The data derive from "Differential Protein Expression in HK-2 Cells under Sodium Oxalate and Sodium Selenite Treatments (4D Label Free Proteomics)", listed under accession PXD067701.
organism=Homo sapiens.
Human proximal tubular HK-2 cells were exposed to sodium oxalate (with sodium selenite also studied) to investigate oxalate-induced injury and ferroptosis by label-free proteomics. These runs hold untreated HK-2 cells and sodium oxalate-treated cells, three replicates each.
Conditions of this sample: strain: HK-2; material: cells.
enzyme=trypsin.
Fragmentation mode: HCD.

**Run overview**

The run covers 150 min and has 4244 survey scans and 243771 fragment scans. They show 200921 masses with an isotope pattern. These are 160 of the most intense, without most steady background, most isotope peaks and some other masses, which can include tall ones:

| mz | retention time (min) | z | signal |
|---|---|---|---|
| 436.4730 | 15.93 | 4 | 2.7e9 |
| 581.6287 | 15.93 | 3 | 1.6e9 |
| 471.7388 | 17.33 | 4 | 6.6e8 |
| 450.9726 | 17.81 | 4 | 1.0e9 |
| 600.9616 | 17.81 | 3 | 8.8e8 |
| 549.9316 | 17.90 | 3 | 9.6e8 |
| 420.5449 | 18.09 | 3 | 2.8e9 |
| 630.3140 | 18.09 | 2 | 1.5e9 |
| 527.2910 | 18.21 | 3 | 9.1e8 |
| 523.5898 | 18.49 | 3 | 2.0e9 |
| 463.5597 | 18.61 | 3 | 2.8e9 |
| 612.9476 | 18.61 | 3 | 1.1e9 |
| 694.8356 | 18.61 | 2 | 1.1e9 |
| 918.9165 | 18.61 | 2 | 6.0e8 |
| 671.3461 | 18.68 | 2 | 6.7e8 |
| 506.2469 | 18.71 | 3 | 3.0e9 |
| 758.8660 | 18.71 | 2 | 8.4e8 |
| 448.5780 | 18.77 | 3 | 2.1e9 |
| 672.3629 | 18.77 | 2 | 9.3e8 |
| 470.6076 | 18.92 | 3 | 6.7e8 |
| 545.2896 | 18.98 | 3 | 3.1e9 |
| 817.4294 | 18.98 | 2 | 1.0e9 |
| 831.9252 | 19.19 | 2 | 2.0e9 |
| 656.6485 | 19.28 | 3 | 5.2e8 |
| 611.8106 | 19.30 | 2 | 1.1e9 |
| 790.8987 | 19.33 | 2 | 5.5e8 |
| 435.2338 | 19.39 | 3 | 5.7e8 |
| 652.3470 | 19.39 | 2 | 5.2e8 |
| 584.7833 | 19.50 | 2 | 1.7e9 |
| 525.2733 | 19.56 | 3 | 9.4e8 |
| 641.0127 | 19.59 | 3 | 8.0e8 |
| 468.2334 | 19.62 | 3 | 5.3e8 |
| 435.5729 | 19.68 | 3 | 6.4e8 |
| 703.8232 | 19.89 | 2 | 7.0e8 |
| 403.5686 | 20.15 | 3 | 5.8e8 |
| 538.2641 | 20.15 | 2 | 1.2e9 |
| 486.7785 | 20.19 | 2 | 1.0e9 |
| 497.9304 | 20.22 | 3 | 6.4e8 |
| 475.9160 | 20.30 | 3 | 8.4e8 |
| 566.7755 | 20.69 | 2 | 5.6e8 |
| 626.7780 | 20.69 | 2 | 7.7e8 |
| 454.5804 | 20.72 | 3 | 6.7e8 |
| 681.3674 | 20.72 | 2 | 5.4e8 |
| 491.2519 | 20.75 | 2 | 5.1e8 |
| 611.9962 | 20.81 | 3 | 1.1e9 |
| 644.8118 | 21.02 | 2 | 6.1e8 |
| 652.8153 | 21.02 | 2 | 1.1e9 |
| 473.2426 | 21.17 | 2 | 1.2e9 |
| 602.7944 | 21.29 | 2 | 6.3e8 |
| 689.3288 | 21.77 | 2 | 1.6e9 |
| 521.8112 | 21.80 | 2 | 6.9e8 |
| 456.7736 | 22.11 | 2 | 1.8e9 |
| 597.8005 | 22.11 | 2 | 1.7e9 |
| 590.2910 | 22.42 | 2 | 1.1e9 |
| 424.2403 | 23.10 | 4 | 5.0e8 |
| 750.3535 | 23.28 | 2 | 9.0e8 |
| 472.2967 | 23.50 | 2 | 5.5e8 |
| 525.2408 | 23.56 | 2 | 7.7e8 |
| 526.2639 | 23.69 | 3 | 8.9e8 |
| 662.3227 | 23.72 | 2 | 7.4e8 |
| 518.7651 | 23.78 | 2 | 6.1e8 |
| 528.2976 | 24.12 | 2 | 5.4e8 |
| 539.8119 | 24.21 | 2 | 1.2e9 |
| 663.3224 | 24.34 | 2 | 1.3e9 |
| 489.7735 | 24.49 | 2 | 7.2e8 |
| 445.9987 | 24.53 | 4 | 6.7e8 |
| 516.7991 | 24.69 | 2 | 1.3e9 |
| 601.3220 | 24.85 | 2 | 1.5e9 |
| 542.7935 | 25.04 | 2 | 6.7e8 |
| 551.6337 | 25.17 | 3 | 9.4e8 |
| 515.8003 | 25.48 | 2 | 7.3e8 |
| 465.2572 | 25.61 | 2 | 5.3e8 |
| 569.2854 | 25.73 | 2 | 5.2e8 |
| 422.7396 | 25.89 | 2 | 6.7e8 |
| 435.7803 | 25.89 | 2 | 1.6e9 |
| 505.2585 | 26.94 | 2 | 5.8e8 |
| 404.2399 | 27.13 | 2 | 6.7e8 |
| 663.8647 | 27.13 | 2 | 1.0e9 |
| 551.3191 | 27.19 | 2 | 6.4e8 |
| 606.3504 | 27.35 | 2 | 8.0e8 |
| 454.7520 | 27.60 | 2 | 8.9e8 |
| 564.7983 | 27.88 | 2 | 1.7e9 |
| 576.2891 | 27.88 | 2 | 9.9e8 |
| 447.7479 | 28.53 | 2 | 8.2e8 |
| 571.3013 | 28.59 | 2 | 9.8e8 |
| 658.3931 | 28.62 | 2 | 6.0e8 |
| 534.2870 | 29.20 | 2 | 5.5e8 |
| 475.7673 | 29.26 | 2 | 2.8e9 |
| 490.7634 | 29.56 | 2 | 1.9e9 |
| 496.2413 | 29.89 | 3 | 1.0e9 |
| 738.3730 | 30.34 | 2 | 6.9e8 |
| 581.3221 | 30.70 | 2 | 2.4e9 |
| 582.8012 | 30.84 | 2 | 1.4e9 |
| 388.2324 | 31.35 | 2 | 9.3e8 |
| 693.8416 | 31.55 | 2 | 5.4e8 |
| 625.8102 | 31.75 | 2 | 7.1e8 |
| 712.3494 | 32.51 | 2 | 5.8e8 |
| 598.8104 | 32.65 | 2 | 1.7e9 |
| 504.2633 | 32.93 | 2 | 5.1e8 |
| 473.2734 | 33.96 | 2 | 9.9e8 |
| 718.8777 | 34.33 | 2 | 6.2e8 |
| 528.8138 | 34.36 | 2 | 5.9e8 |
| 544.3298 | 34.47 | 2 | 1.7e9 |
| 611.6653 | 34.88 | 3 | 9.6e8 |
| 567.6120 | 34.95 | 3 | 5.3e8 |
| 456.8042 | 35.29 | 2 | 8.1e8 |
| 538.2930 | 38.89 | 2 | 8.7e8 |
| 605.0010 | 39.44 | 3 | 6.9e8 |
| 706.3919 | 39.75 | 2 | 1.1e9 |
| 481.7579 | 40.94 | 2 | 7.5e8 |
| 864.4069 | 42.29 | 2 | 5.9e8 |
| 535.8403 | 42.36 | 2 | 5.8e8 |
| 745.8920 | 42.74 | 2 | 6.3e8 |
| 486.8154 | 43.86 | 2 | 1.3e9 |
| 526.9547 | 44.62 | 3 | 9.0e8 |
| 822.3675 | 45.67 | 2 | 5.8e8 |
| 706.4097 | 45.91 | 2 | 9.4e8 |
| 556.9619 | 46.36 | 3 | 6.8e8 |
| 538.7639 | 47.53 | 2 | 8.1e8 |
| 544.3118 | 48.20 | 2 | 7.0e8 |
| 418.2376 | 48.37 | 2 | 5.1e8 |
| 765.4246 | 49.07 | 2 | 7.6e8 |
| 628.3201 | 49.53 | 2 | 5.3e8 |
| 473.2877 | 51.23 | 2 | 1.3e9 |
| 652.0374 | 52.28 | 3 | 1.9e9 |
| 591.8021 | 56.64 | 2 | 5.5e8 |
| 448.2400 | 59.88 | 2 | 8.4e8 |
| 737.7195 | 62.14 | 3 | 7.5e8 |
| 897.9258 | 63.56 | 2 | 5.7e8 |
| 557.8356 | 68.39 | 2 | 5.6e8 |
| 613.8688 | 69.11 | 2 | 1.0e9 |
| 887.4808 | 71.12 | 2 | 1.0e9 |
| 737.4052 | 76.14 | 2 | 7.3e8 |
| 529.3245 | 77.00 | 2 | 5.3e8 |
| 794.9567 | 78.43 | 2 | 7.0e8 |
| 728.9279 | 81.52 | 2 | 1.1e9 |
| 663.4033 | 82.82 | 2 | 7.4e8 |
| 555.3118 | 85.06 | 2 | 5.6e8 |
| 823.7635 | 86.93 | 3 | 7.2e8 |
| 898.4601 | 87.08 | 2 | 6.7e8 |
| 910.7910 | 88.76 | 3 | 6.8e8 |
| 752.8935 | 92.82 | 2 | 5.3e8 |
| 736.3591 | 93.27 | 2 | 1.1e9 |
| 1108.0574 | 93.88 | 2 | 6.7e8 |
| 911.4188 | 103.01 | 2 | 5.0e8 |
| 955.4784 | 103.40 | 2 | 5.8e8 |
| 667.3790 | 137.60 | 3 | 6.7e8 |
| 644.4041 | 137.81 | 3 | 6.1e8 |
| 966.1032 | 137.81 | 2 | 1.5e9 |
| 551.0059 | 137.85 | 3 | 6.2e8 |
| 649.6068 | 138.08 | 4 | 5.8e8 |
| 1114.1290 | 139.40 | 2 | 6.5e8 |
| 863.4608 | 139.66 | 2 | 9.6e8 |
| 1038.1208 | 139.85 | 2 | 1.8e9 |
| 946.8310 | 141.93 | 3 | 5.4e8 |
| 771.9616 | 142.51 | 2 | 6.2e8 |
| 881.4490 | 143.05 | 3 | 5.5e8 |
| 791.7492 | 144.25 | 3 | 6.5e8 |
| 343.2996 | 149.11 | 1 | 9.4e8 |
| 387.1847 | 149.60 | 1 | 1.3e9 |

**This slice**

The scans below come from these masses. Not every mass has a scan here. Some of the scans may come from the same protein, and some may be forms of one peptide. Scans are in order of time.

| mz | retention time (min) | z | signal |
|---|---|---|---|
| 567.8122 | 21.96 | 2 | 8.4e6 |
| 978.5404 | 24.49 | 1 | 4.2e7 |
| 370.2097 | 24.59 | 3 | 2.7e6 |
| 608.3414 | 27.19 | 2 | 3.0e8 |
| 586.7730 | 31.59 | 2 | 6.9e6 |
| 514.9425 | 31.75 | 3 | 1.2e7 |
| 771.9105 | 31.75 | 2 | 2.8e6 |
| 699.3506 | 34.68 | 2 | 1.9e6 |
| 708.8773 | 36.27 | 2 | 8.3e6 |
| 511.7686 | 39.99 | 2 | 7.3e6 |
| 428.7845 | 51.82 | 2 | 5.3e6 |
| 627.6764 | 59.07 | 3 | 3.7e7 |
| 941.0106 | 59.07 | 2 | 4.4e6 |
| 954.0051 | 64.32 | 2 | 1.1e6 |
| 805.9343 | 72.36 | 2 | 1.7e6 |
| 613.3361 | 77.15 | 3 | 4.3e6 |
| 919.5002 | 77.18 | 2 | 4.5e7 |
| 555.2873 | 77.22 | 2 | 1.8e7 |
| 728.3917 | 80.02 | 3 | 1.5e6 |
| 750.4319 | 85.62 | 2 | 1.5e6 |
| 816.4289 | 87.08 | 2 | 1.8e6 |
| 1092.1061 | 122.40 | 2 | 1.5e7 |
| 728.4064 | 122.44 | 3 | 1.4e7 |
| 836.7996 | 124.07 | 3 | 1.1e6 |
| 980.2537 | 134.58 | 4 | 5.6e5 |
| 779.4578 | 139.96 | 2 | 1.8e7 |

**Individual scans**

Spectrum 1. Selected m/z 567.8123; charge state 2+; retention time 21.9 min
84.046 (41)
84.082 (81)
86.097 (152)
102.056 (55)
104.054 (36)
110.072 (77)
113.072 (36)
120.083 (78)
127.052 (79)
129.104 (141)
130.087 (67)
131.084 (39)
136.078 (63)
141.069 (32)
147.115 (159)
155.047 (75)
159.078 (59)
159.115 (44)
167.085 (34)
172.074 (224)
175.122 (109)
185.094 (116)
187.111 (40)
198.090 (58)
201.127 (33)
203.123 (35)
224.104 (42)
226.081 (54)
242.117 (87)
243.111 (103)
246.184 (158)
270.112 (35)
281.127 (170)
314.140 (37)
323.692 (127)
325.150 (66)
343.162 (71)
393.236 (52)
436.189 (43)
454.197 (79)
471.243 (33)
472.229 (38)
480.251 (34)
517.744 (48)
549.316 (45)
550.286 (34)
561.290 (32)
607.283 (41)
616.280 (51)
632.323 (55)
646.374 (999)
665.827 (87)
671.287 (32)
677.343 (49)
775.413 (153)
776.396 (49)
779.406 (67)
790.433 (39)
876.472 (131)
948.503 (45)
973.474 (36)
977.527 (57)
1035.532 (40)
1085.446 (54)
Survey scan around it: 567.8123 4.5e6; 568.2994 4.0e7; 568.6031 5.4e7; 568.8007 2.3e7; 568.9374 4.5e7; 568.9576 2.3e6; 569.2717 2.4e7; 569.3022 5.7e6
Peak assignments:
84.082,imm(K-NH3)
86.097,imm(L/I)
129.104,y1-H2O
130.087,y1-NH3
147.115,y1
159.115,a2
187.111,b2
677.343,y6
790.433,y7
948.503,y9
1035.532,y10
What it could be:
#1 VSSALNLDTSK (prob. 0.75)
From: Neuroblast differentiation-associated protein AHNAK (AHNAK, Q09666), if the peptide is right

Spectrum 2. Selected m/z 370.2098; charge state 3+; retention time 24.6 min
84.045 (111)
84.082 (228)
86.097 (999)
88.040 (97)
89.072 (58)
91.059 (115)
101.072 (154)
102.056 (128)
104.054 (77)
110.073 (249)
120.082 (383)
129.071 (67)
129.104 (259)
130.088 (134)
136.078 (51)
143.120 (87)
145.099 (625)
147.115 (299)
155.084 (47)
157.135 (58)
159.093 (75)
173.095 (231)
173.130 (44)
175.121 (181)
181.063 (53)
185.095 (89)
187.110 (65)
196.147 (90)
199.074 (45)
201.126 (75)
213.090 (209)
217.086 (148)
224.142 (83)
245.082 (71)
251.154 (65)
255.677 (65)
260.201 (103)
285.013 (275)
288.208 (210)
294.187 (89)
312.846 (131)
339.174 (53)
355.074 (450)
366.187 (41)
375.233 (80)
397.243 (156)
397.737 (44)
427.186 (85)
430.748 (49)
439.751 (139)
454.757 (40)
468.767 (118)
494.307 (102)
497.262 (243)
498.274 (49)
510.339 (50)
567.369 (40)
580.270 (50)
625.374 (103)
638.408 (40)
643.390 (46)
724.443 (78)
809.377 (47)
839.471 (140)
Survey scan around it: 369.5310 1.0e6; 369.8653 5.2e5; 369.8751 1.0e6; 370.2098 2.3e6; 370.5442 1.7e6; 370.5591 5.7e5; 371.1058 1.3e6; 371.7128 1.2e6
Peak assignments:
84.082,imm(K-NH3)
86.097,imm(L/I)
88.040,imm(D)
110.073,imm(H)
129.104,y1-H2O
130.088,y1-NH3
145.099,a2
147.115,y1
155.084,b2-H2O
173.095,b2
255.677,y4 2+
260.201,y2
312.846,y8 3+
427.186,PDVD internal
468.767,y8 2+
510.339,y4
625.374,y5
724.443,y6
839.471,y7
What it could be:
#1 TAPDVDLHLK (prob. 0.99)
From: Neuroblast differentiation-associated protein AHNAK (AHNAK, Q09666)

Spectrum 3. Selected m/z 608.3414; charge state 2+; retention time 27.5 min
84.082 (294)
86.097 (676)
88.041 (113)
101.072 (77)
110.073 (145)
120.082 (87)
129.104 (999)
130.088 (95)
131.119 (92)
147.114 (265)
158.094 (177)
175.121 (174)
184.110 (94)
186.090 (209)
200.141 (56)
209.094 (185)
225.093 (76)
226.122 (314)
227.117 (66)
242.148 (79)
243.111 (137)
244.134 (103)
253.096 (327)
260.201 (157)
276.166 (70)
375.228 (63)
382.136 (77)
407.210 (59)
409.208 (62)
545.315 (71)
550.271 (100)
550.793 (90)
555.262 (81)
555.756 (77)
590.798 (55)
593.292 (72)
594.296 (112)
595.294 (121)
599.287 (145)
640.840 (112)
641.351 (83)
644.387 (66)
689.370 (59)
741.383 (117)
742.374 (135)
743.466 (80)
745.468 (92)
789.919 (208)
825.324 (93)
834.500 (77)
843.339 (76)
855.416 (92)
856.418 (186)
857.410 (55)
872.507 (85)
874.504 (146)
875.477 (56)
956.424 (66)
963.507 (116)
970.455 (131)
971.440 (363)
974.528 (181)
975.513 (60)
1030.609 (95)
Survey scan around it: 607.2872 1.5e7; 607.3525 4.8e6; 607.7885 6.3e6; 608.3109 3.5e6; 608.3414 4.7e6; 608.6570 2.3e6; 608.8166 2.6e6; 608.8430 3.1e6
Peak assignments:
84.082,imm(K-NH3)
86.097,imm(L/I)
88.041,imm(D)
101.072,imm(Q)
129.104,y1-H2O
130.088,y1-NH3
147.114,y1
242.148,b2
260.201,y2
375.228,y3
974.528,y10
What it could be:
#1 LQGDLAVSGDIK (prob. 0.75)
#2 NAGVEGSLIVEK (prob. 0.10)
Another sequence also explains some of the peaks.
From: Neuroblast differentiation-associated protein AHNAK (AHNAK, Q09666), if the peptide is right

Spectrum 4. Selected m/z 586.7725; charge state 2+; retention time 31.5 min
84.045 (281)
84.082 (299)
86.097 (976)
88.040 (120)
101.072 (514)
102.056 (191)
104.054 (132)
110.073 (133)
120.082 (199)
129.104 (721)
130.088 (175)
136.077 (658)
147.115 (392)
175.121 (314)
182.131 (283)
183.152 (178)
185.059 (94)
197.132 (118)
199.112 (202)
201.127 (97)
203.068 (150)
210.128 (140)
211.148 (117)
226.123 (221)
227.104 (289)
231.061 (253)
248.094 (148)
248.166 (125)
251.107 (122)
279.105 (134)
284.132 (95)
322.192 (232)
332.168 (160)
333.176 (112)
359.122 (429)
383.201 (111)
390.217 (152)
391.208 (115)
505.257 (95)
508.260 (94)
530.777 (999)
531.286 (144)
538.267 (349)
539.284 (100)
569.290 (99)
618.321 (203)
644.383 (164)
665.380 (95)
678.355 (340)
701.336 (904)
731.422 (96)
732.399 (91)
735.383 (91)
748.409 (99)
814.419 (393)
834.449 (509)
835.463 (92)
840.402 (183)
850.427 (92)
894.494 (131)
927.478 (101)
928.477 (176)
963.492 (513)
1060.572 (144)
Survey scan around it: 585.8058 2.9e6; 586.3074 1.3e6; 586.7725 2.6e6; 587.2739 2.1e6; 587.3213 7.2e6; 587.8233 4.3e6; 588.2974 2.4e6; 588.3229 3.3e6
Peak assignments:
84.045,imm(E-H2O)
86.097,imm(L/I)
88.040,a1
101.072,imm(Q)
102.056,imm(E)
120.082,imm(F)
136.077,imm(Y)
175.121,y1
203.068,a2
231.061,b2
322.192,y2
359.122,b3
538.267,y4
701.336,y5
814.419,y6
What it could be:
#1 DDQIYSEFR (prob. 0.99)
From: Protein PBDC1 (PBDC1, Q9BVG4)

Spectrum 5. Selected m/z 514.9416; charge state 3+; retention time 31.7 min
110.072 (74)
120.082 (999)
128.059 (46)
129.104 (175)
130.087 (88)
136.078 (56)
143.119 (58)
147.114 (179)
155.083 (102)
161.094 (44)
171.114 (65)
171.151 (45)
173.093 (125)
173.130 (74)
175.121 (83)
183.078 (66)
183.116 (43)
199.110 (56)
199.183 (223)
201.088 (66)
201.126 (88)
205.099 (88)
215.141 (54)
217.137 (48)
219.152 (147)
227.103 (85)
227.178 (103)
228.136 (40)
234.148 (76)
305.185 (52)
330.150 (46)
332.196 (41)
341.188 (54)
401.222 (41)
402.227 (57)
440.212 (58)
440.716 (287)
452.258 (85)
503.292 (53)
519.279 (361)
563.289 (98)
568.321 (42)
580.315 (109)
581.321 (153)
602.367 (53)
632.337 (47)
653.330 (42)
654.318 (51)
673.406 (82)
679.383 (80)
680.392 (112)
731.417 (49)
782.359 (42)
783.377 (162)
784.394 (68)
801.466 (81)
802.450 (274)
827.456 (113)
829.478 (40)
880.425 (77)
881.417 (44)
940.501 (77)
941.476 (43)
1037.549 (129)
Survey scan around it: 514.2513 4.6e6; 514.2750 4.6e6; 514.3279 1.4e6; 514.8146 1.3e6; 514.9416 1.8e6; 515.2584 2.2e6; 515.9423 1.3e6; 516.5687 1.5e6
Peak assignments:
110.072,imm(H)
120.082,imm(F)
129.104,y1-H2O
130.087,y1-NH3
147.114,y1
201.126,y2-NH3
205.099,b2
332.196,y3
519.279,y10 2+
568.321,y5
940.501,y9
1037.549,y10
What it could be:
#1 FGISTPGSDLHVNAK (prob. 0.85)
From: Neuroblast differentiation-associated protein AHNAK (AHNAK, Q09666)

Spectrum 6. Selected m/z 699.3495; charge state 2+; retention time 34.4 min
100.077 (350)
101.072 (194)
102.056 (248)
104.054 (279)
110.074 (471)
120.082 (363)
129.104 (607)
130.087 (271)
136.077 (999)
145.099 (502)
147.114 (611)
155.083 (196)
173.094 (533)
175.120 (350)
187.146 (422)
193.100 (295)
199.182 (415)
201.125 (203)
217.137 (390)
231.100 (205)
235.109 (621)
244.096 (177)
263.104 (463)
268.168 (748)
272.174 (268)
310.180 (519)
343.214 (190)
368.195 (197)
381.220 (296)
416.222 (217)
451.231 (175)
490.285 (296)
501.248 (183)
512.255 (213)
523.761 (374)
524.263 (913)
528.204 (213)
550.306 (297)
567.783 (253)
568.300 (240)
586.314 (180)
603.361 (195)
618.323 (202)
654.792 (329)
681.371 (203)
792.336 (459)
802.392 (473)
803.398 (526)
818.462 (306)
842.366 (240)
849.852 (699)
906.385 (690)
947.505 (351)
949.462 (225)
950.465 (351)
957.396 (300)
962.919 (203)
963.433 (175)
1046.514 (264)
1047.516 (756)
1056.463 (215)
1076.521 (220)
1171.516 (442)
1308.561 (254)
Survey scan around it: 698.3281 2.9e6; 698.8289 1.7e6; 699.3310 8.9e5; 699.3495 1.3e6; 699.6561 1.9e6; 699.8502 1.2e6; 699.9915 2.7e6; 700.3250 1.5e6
Peak assignments:
102.056,imm(E)
120.082,imm(F)
136.077,imm(Y)
175.120,y1
193.100,a2
272.174,y2
343.214,y3
490.285,y4
603.361,y5
818.462,y7
947.505,y8
What it could be:
#1 GYTEENTIFAPR (prob. 0.95)
From: Protein PBDC1 (PBDC1, Q9BVG4)

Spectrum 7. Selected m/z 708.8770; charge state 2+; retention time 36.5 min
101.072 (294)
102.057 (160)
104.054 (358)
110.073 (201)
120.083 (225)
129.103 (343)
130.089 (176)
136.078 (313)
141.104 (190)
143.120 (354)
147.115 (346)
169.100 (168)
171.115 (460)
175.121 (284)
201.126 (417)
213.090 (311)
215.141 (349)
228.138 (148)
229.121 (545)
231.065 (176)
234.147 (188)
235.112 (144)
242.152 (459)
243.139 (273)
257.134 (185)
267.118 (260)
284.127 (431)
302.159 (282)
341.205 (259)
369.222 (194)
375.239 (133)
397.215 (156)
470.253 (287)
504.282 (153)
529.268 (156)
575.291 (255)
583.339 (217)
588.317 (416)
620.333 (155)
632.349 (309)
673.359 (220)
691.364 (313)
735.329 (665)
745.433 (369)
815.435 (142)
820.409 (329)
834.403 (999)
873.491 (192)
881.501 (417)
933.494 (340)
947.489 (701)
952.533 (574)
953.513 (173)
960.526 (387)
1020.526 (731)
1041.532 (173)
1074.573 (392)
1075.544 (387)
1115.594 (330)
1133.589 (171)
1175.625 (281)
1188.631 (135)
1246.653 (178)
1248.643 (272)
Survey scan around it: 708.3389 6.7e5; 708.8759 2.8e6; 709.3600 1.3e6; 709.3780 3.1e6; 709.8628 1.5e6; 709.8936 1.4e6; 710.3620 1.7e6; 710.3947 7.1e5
Peak assignments:
102.057,imm(E)
129.103,y1-H2O
130.089,y1-NH3
141.104,a2
147.115,y1
169.100,b2
284.127,b3
397.215,b4
620.333,y6
673.359,y13 2+
691.364,y7
820.409,y8
933.494,y9
1020.526,y10
1115.594,y11-H2O
1133.589,y11
1248.643,y12
What it could be:
#1 APDLSLEASEGSIK (prob. 0.99)
From: Neuroblast differentiation-associated protein AHNAK (AHNAK, Q09666)

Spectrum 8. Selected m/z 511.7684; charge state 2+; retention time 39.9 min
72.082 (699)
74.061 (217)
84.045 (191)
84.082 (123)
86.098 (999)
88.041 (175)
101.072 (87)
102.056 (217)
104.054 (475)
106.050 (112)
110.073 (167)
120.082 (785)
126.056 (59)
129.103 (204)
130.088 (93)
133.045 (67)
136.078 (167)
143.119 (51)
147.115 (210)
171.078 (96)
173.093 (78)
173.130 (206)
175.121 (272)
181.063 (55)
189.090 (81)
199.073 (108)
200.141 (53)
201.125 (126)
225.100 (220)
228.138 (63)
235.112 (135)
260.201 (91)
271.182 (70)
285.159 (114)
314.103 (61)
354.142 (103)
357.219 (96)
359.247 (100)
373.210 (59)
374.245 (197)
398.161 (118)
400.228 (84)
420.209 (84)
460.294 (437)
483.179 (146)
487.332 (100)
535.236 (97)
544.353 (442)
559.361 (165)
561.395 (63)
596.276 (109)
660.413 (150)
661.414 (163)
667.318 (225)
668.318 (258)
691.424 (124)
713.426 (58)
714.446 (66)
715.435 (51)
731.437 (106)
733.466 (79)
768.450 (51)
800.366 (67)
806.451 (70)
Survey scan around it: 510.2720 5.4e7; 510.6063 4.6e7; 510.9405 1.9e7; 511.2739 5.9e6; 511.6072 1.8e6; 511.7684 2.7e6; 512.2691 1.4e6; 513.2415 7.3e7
Peak assignments:
84.045,imm(E-H2O)
84.082,imm(K-NH3)
86.098,imm(L/I)
88.041,imm(D)
102.056,a1
120.082,imm(F)
129.103,y1-H2O
130.088,y1-NH3
147.115,y1
189.090,a2
199.073,b2-H2O
260.201,y2
285.159,GIN internal
314.103,b3-H2O
357.219,y3-NH3
374.245,y3
487.332,y4
544.353,y5
691.424,y6
806.451,y7
What it could be:
#1 ESDFGINLK (prob. 0.99)
From: Neuroblast differentiation-associated protein AHNAK (AHNAK, Q09666)

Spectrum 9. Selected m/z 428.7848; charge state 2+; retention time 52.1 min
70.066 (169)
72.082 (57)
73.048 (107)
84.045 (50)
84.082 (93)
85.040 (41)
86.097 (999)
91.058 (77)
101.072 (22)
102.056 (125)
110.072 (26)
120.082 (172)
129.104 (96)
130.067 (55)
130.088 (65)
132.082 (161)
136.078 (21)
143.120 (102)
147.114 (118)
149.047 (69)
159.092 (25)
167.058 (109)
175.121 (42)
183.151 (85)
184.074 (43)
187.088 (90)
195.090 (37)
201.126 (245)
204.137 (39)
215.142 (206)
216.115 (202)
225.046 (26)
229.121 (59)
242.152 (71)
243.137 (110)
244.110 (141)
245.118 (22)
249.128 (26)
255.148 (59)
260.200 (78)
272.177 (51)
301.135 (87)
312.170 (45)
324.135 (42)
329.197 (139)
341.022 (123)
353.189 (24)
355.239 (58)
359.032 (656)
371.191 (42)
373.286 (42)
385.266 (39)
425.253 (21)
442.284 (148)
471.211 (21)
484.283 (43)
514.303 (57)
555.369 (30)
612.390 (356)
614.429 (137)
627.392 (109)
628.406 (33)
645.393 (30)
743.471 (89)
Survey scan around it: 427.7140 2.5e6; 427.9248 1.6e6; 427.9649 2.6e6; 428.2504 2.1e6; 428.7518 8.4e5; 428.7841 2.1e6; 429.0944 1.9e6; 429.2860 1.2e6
Peak assignments:
84.045,imm(E-H2O)
84.082,imm(K-NH3)
86.097,imm(L/I)
101.072,imm(Q)
102.056,imm(E)
129.104,y1-H2O
130.088,y1-NH3
147.114,y1
215.142,a2
243.137,b2
260.200,y2
353.189,b3-H2O
355.239,QLI internal
371.191,b3
373.286,y3
484.283,b4
614.429,y5
743.471,y6
What it could be:
#1 LEQLILK (prob. 0.55)
#2 IEIQILK (prob. 0.15)
Another sequence also explains some of the peaks.
From: 60S ribosomal export protein NMD3 (NMD3, Q96D46) (or a close relative), if the peptide is right

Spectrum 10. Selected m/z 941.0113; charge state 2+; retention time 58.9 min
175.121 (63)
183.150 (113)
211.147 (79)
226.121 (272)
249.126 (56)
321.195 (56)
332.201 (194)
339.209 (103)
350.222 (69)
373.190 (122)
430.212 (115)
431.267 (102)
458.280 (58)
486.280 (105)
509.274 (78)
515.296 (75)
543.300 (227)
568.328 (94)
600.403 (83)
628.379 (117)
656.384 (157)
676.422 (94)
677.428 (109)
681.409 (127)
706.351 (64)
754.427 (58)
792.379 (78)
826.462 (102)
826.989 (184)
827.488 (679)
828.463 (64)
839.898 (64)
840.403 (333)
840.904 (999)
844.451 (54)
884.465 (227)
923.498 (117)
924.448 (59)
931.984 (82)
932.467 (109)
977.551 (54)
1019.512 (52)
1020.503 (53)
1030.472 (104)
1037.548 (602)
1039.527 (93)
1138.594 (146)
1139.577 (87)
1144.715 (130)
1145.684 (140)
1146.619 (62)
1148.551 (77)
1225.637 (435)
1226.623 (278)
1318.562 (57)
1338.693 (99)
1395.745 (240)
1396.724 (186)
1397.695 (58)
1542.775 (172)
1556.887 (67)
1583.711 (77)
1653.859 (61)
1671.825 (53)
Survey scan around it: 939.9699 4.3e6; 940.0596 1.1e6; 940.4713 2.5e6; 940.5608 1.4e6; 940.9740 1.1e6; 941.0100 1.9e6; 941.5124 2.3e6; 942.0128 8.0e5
Against scan 5, the neutral mass is about 338.21 Da heavier. Recurring here: that scan's y3, y5 and y10. Shifted by that mass: scan 5's b2 to 543.300 (b5 here).
Peak assignments:
183.150,a2
211.147,b2
321.195,b3-H2O
332.201,y3
339.209,b3
350.222,LHV internal
373.190,PQF internal
430.212,PQFG internal
431.267,y4
458.280,a4
486.280,b4
543.300,b5
568.328,y5
656.384,b6
681.409,y6
826.462,b8-H2O
844.451,b8
884.465,y17 2+
923.498,b9-H2O
931.984,precursor-H2O 2+
1020.503,y10-NH3
1037.548,y10
1138.594,y11
1225.637,y12
1338.693,y13
1395.745,y14
1542.775,y15
1653.859,y16-NH3
What it could be:
#1 LPQFGISTPGSDLHVNAK (prob. 0.99)
From: Neuroblast differentiation-associated protein AHNAK (AHNAK, Q09666)

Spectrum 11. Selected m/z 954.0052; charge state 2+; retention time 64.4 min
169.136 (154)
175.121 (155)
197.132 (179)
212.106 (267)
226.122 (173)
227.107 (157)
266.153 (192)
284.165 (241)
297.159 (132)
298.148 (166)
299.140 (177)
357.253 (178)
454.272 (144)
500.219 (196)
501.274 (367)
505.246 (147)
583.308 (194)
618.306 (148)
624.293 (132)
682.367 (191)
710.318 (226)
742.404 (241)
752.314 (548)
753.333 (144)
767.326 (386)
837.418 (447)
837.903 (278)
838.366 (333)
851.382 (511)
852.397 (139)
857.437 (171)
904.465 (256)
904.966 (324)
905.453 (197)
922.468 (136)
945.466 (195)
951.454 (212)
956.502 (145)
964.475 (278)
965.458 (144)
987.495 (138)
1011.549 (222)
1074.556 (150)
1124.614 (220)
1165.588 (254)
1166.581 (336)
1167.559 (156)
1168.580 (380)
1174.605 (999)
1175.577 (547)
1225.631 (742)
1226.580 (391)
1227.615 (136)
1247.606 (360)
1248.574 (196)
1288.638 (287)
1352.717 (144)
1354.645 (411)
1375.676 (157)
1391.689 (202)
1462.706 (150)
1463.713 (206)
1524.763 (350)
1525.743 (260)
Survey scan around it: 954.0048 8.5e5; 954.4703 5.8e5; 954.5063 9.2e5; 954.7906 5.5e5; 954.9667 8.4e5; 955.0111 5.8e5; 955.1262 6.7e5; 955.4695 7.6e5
Peak assignments:
169.136,a2
197.132,b2
266.153,b3-H2O
284.165,b3
501.274,y5
583.308,PSVGLE internal
682.367,b7
742.404,y7
857.437,y8
904.465,y18 2+
904.966,y18 2+ M+1
945.466,precursor-NH3 2+
956.502,y9
1165.588,b12
1168.580,y11
1354.645,y13
1463.713,b15
1524.763,y15
What it could be:
#1 VPSVGLEGPDVDLQGPEAK (prob. 0.99)
From: Neuroblast differentiation-associated protein AHNAK (AHNAK, Q09666)

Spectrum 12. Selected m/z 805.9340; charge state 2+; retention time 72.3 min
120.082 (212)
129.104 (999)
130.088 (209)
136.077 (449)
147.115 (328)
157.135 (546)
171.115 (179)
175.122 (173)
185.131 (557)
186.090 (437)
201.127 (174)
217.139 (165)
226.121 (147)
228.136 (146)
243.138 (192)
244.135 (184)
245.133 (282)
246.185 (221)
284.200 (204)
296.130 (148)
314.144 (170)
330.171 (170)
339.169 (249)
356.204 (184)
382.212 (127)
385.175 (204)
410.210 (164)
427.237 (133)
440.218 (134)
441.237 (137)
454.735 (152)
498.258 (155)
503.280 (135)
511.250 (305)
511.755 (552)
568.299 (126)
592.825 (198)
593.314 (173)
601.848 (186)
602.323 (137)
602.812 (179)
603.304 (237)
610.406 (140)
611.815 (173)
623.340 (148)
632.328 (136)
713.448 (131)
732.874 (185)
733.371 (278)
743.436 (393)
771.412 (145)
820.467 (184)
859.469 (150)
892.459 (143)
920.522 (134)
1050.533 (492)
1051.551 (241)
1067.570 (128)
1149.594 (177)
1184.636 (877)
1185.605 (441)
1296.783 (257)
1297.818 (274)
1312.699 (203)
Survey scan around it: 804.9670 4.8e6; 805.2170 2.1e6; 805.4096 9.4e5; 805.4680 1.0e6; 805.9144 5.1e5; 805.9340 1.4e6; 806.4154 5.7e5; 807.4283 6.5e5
Peak assignments:
129.104,y1-H2O
130.088,y1-NH3
147.115,y1
186.090,b2
201.127,y2-NH3
226.121,GAP internal
339.169,b4-NH3
356.204,b4
410.210,b5-NH3
427.237,b5
440.218,PDIN internal
503.280,y5
592.825,y11 2+
632.328,y6
859.469,y8
1184.636,y11
1312.699,y13
What it could be:
#1 ANLGAPDINIEGLDAK (prob. 0.90)
From: Neuroblast differentiation-associated protein AHNAK (AHNAK, Q09666)

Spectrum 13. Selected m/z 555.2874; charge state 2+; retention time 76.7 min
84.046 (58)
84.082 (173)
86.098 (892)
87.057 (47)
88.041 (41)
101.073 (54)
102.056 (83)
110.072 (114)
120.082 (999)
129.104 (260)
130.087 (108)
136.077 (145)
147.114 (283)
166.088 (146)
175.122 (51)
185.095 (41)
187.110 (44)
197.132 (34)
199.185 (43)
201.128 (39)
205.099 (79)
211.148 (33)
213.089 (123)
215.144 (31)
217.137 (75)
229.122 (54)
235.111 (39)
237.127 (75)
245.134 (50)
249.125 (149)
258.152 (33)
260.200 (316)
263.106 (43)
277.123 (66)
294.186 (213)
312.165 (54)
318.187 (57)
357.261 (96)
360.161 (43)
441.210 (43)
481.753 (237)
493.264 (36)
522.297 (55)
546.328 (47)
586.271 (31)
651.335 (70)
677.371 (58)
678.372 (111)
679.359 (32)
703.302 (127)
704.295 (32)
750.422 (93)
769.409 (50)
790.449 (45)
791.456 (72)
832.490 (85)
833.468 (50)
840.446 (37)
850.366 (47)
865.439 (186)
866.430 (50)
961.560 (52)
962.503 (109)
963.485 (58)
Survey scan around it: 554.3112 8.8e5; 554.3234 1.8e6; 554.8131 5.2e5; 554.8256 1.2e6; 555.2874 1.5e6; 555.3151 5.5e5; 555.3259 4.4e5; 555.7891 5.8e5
Peak assignments:
84.046,imm(E-H2O)
84.082,imm(K-NH3)
86.098,imm(L/I)
88.041,imm(D)
102.056,imm(E)
120.082,imm(F)
129.104,y1-H2O
130.087,y1-NH3
147.114,y1
185.095,PD-CO internal
201.128,VE-CO internal
213.089,PD internal
217.137,a2
229.122,VE internal
235.111,FD-CO internal
245.134,b2
249.125,EF-CO internal
260.200,y2
263.106,FD internal
277.123,EF internal
360.161,b3
441.210,b4-H2O
481.753,y8 2+
522.297,y4
651.335,y5
703.302,PDVEFD internal
750.422,y6
850.366,b7
865.439,y7
962.503,y8
What it could be:
#1 FPDVEFDIK (prob. 0.99)
From: Neuroblast differentiation-associated protein AHNAK (AHNAK, Q09666)

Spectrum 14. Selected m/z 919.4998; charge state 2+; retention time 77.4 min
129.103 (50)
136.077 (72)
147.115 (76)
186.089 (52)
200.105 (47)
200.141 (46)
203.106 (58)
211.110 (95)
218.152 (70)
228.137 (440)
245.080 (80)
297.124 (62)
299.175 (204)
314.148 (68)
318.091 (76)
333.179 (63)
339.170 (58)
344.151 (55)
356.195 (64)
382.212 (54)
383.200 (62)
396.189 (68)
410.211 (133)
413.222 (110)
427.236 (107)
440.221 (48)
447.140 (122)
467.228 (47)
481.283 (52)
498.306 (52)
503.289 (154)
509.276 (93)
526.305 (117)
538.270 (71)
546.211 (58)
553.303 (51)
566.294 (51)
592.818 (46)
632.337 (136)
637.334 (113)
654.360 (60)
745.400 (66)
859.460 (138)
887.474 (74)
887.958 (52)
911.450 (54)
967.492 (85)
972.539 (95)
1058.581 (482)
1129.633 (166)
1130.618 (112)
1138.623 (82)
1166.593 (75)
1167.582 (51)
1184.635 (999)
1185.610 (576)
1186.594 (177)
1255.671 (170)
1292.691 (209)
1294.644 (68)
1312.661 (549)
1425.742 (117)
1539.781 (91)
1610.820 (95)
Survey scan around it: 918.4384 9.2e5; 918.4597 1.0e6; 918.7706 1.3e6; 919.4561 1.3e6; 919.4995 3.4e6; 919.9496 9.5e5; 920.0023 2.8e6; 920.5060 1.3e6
Relative to scan 12, this peptide measures about 227.13 Da heavier. The peaks in common include that scan's y1, y5, y6, y8, y11 and y11 2+. Moved by the same mass: scan 12's b2 to 413.222 (b4 here), b5 to 654.360 (b7 here).
Peak assignments:
129.103,y1-H2O
147.115,y1
186.089,AN internal
200.105,QA internal
200.141,a2
211.110,b2-NH3
218.152,y2
228.137,b2
299.175,b3
314.148,QAN internal
333.179,y3
356.195,ANLG internal
396.189,b4-NH3
413.222,b4
427.236,QANL internal
440.221,PDIN internal
498.306,a5
503.289,y5
509.276,b5-NH3
526.305,b5
553.303,PDINI internal
566.294,b6-NH3
592.818,y11 2+
632.337,y6
637.334,b7-NH3
654.360,b7
745.400,y7
859.460,y8
972.539,y9
1166.593,y11-H2O
1167.582,y11-NH3
1184.635,y11
1255.671,y12
1294.644,y13-H2O
1312.661,y13
1425.742,y14
1539.781,y15
1610.820,y16
What it could be:
#1 VQANLGAPDINIEGLDAK (prob. 0.99)
From: Neuroblast differentiation-associated protein AHNAK (AHNAK, Q09666)

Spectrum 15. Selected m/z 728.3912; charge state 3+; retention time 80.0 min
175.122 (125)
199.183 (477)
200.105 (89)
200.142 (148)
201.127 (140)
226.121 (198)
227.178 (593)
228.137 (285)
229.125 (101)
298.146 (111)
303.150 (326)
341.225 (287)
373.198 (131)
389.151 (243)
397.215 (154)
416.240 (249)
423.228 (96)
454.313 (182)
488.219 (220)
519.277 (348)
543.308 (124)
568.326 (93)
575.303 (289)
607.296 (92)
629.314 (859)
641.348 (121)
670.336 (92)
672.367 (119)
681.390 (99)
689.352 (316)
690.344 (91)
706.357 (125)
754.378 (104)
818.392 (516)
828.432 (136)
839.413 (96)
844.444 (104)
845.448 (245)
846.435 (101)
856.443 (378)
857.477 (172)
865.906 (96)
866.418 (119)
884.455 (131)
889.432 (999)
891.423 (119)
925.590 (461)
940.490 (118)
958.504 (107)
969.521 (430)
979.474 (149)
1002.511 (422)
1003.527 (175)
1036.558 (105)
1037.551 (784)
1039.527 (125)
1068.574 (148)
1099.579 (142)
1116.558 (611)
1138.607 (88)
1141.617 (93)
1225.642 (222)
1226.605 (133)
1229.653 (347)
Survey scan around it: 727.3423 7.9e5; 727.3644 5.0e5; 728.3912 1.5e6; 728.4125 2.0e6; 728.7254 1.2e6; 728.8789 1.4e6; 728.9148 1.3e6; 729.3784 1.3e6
Peak assignments:
200.105,b3-NH3 2+
200.142,y2-H2O
201.127,y2-NH3
303.150,b2
416.240,b3
423.228,b7 2+
519.277,y10 2+
568.326,y5
641.348,b5
689.352,y14-H2O 2+
845.448,b7
884.455,y17 2+
940.490,y9
958.504,b8
1037.551,y10
1138.607,y11
1225.642,b11-H2O
1226.605,b11-NH3
What it could be:
#1 MK(carb)LPQFGISTPGSDLHVNAK (prob. 0.20)
#2 (carb)-MKLPQFGISTPGSDLHVNAK (prob. 0.20)
The peaks do not settle the modification site.
From: Neuroblast differentiation-associated protein AHNAK (AHNAK, Q09666), if the peptide is right

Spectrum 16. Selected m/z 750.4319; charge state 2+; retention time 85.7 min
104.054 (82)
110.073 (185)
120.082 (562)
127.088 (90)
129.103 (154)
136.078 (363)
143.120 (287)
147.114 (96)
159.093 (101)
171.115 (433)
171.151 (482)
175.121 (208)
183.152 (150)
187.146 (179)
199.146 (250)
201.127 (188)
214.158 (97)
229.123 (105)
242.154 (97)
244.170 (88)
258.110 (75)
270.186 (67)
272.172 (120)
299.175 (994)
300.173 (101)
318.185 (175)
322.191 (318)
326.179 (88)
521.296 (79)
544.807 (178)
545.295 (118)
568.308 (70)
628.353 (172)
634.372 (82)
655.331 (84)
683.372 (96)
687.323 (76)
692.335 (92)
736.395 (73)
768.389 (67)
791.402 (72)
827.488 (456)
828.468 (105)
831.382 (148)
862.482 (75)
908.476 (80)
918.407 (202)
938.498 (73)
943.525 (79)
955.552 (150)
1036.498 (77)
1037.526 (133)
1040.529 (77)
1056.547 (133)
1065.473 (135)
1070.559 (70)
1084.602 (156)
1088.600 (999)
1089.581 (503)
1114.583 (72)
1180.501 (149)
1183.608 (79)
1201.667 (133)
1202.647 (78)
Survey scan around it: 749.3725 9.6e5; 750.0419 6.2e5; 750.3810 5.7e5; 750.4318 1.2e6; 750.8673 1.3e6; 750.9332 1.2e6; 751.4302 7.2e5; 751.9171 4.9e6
Peak assignments:
129.103,y1-H2O
143.120,a2
147.114,y1
171.115,b2
299.175,b3
521.296,y5
544.807,y10 2+
634.372,y6
655.331,PEVELS internal
862.482,y8
1070.559,y10-H2O
1088.600,y10
1201.667,y11
What it could be:
#1 GIQLPEVELSVSTK (prob. 0.99)
From: Neuroblast differentiation-associated protein AHNAK (AHNAK, Q09666)

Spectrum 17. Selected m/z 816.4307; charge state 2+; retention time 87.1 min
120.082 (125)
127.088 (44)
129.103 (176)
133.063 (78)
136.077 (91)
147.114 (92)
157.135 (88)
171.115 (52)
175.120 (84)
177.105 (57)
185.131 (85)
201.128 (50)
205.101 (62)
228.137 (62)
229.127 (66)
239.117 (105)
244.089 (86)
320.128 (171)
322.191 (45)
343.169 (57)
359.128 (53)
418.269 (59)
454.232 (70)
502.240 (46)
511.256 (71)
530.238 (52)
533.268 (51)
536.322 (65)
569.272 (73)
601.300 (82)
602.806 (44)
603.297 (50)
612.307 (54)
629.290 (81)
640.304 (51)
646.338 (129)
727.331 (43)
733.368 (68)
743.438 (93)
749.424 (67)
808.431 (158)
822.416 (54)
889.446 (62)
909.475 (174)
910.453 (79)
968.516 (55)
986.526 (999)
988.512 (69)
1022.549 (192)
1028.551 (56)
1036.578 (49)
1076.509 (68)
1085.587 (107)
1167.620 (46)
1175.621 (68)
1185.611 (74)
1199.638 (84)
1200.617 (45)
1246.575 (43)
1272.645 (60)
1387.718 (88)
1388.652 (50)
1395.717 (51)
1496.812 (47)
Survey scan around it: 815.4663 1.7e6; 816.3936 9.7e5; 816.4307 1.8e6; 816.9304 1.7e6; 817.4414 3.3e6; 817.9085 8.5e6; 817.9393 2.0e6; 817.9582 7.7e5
Peak assignments:
120.082,imm(F)
129.103,y1-H2O
147.114,y1
177.105,a2
205.101,b2
320.128,b3
418.269,y4
454.232,PGGEI internal
530.238,b5-NH3
629.290,b6-NH3
968.516,y10-H2O
986.526,y10
1085.587,y11
1199.638,y12
What it could be:
#1 GFDLNVPGGEIDASLK (prob. 0.99)
From: Neuroblast differentiation-associated protein AHNAK (AHNAK, Q09666)

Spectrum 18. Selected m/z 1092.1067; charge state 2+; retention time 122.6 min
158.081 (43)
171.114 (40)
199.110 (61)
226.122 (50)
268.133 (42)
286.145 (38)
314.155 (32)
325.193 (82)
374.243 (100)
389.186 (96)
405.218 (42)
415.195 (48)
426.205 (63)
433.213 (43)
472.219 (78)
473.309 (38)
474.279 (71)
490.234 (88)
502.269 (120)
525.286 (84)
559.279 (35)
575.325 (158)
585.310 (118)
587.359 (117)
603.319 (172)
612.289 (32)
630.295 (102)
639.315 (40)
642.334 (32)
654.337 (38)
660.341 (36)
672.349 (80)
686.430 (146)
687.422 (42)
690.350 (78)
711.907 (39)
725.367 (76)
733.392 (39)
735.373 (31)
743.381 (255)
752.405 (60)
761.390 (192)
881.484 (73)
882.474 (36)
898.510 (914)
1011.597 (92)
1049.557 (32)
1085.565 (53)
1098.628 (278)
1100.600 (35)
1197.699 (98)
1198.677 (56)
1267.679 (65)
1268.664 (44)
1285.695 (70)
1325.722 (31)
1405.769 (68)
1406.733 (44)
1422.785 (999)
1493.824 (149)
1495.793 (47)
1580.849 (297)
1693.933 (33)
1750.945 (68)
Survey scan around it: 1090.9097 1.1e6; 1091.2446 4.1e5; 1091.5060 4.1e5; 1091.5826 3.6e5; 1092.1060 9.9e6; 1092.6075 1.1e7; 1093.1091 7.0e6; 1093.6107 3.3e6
Peak assignments:
171.114,a2
199.110,b2
226.122,PQ internal
268.133,b3-H2O
286.145,b3
325.193,PQV internal
374.243,y3
389.186,PSFG internal
405.218,a4
415.195,b4-H2O
426.205,PDVN internal
433.213,b4
472.219,b5-H2O
473.309,y4
490.234,b5
502.269,PSFGI internal
575.325,a6
585.310,b6-H2O
587.359,y5
603.319,b6
639.315,PDVNVN internal
672.349,b7-H2O
686.430,y6
690.350,b7
711.907,y13 2+
733.392,a8
743.381,b8-H2O
761.390,b8
881.484,y8-NH3
898.510,y8
1011.597,y9
1085.565,b11
1098.628,y10
1197.699,y11
1267.679,b13-H2O
1268.664,b13-NH3
1285.695,b13
1405.769,y13-NH3
1422.785,y13
1493.824,y14
1580.849,y15
1693.933,y16
What it could be:
#1 TPSFGISAPQVSIPDVNVNLK (prob. 0.99)
From: Neuroblast differentiation-associated protein AHNAK (AHNAK, Q09666)

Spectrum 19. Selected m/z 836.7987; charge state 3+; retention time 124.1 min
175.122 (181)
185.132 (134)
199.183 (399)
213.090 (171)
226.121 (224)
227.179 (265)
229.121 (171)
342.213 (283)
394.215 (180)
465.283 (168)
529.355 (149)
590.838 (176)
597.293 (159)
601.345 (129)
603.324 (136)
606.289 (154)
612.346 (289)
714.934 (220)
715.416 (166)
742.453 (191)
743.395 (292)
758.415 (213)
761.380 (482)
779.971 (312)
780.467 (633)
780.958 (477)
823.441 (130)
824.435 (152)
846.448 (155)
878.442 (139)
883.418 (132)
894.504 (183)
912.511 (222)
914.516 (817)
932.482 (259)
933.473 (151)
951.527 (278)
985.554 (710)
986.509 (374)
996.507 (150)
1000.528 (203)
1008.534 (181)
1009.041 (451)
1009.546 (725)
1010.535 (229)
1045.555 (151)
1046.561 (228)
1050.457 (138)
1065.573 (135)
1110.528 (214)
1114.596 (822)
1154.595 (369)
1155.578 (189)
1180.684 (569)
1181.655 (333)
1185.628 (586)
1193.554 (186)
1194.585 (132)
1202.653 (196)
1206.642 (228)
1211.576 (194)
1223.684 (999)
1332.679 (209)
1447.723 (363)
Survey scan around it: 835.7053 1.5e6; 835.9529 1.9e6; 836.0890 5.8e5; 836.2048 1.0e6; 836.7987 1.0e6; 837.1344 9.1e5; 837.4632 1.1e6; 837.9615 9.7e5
Peak assignments:
603.324,b6
612.346,y11 2+
761.380,b8
912.511,y8
986.509,b10
1154.595,b12-H2O
1155.578,b12-NH3
1206.642,y11-NH3
1223.684,y11
What it could be:
#1 TPSFGISAPQVSIPDVNVNLKGPK(carb) (prob. 0.40)
From: Neuroblast differentiation-associated protein AHNAK (AHNAK, Q09666), if the peptide is right

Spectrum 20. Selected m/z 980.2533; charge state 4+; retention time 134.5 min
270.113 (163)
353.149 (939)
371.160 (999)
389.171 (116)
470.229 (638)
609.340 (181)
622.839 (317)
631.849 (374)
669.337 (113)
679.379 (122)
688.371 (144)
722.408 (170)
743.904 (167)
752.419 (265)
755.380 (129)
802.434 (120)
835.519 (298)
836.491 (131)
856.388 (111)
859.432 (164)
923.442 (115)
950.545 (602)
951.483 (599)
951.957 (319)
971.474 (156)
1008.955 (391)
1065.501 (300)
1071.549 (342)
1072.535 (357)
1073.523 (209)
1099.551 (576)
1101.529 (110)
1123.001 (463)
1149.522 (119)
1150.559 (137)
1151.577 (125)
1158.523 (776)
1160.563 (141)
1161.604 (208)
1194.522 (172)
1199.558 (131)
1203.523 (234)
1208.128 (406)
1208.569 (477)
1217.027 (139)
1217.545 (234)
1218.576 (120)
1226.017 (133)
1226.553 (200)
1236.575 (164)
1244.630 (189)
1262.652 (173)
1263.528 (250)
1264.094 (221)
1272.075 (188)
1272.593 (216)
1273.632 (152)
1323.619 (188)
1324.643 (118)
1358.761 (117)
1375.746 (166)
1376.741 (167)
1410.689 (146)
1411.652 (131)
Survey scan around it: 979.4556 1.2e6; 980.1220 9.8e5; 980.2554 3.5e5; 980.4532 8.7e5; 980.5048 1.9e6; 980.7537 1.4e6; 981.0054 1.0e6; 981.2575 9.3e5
Peak assignments:
609.340,b6
622.839,b12-H2O 2+
631.849,b12 2+
679.379,b13-H2O 2+
688.371,b13 2+
722.408,b7
743.904,b14-NH3 2+
752.419,b14 2+
835.519,b8
950.545,b9
1008.955,y17 2+
1065.501,y18 2+
1072.535,b21-NH3 2+
1099.551,y9
1123.001,y19 2+
1149.522,y20-H2O 2+
1158.523,y20 2+
1161.604,b11
1199.558,y21-NH3 2+
1218.576,y10-H2O
1236.575,y10
1262.652,b12
1272.075,y22 2+
1273.632,y34 3+
1323.619,y11
1375.746,b13
1376.741,b13 M+1
What it could be:
#1 VTSAIHLIDPNTLQVADIDGSTFWSHPFNSLC(cam)HPK (prob. 0.90)
From: 60S ribosomal export protein NMD3 (NMD3, Q96D46)

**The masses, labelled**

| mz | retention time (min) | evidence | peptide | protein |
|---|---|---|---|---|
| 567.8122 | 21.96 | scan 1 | VSSALNLDTSK (uncertain) | AHNAK, if the peptide is right |
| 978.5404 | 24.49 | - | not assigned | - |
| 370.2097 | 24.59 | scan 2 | TAPDVDLHLK | AHNAK |
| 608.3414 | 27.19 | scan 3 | LQGDLAVSGDIK (uncertain) | AHNAK, if the peptide is right |
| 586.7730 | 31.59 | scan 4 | DDQIYSEFR | PBDC1 |
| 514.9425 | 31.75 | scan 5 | FGISTPGSDLHVNAK | AHNAK |
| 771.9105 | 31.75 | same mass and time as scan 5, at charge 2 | FGISTPGSDLHVNAK | AHNAK |
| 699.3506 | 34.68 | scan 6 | GYTEENTIFAPR | PBDC1 |
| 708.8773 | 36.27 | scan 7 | APDLSLEASEGSIK | AHNAK |
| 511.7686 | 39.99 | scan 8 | ESDFGINLK | AHNAK |
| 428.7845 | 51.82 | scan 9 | LEQLILK (uncertain) | NMD3 (or a close relative), if the peptide is right |
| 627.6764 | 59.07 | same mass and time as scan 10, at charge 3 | LPQFGISTPGSDLHVNAK | AHNAK |
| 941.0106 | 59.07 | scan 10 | LPQFGISTPGSDLHVNAK | AHNAK |
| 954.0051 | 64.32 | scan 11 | VPSVGLEGPDVDLQGPEAK | AHNAK |
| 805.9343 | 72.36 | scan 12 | ANLGAPDINIEGLDAK | AHNAK |
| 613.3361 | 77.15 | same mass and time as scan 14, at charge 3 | VQANLGAPDINIEGLDAK | AHNAK |
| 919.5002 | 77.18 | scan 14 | VQANLGAPDINIEGLDAK | AHNAK |
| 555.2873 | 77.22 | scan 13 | FPDVEFDIK | AHNAK |
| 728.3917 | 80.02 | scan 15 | MK(carb)LPQFGISTPGSDLHVNAK (only a guess) | AHNAK, if the peptide is right |
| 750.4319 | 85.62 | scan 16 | GIQLPEVELSVSTK | AHNAK |
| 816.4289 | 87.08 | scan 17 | GFDLNVPGGEIDASLK | AHNAK |
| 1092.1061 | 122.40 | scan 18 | TPSFGISAPQVSIPDVNVNLK | AHNAK |
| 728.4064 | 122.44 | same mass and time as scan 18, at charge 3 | TPSFGISAPQVSIPDVNVNLK | AHNAK |
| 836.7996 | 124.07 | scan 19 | TPSFGISAPQVSIPDVNVNLKGPK(carb) (only a guess) | AHNAK, if the peptide is right |
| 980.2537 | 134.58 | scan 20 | VTSAIHLIDPNTLQVADIDGSTFWSHPFNSLC(cam)HPK | NMD3 |
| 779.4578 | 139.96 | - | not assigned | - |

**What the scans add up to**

- Scans 2, 5, 7, 8, 10, 11, 12, 13, 14, 16, 17 and 18: 12 peptides of Neuroblast differentiation-associated protein AHNAK (AHNAK, Q09666). These scans cover residues 4917-4926, 5041-5056, 5090-5098, 5164-5181, 5184-5204, 5212-5230, 5389-5402, 5408-5425, 5554-5562 and 5875-5888 of its 5890 residues. Scans 1, 3, 15 and 19 may belong here too.
- Scans 4 and 6: 2 peptides of Protein PBDC1 (PBDC1, Q9BVG4). These scans cover residues 68-76 and 128-139 of its 233 residues.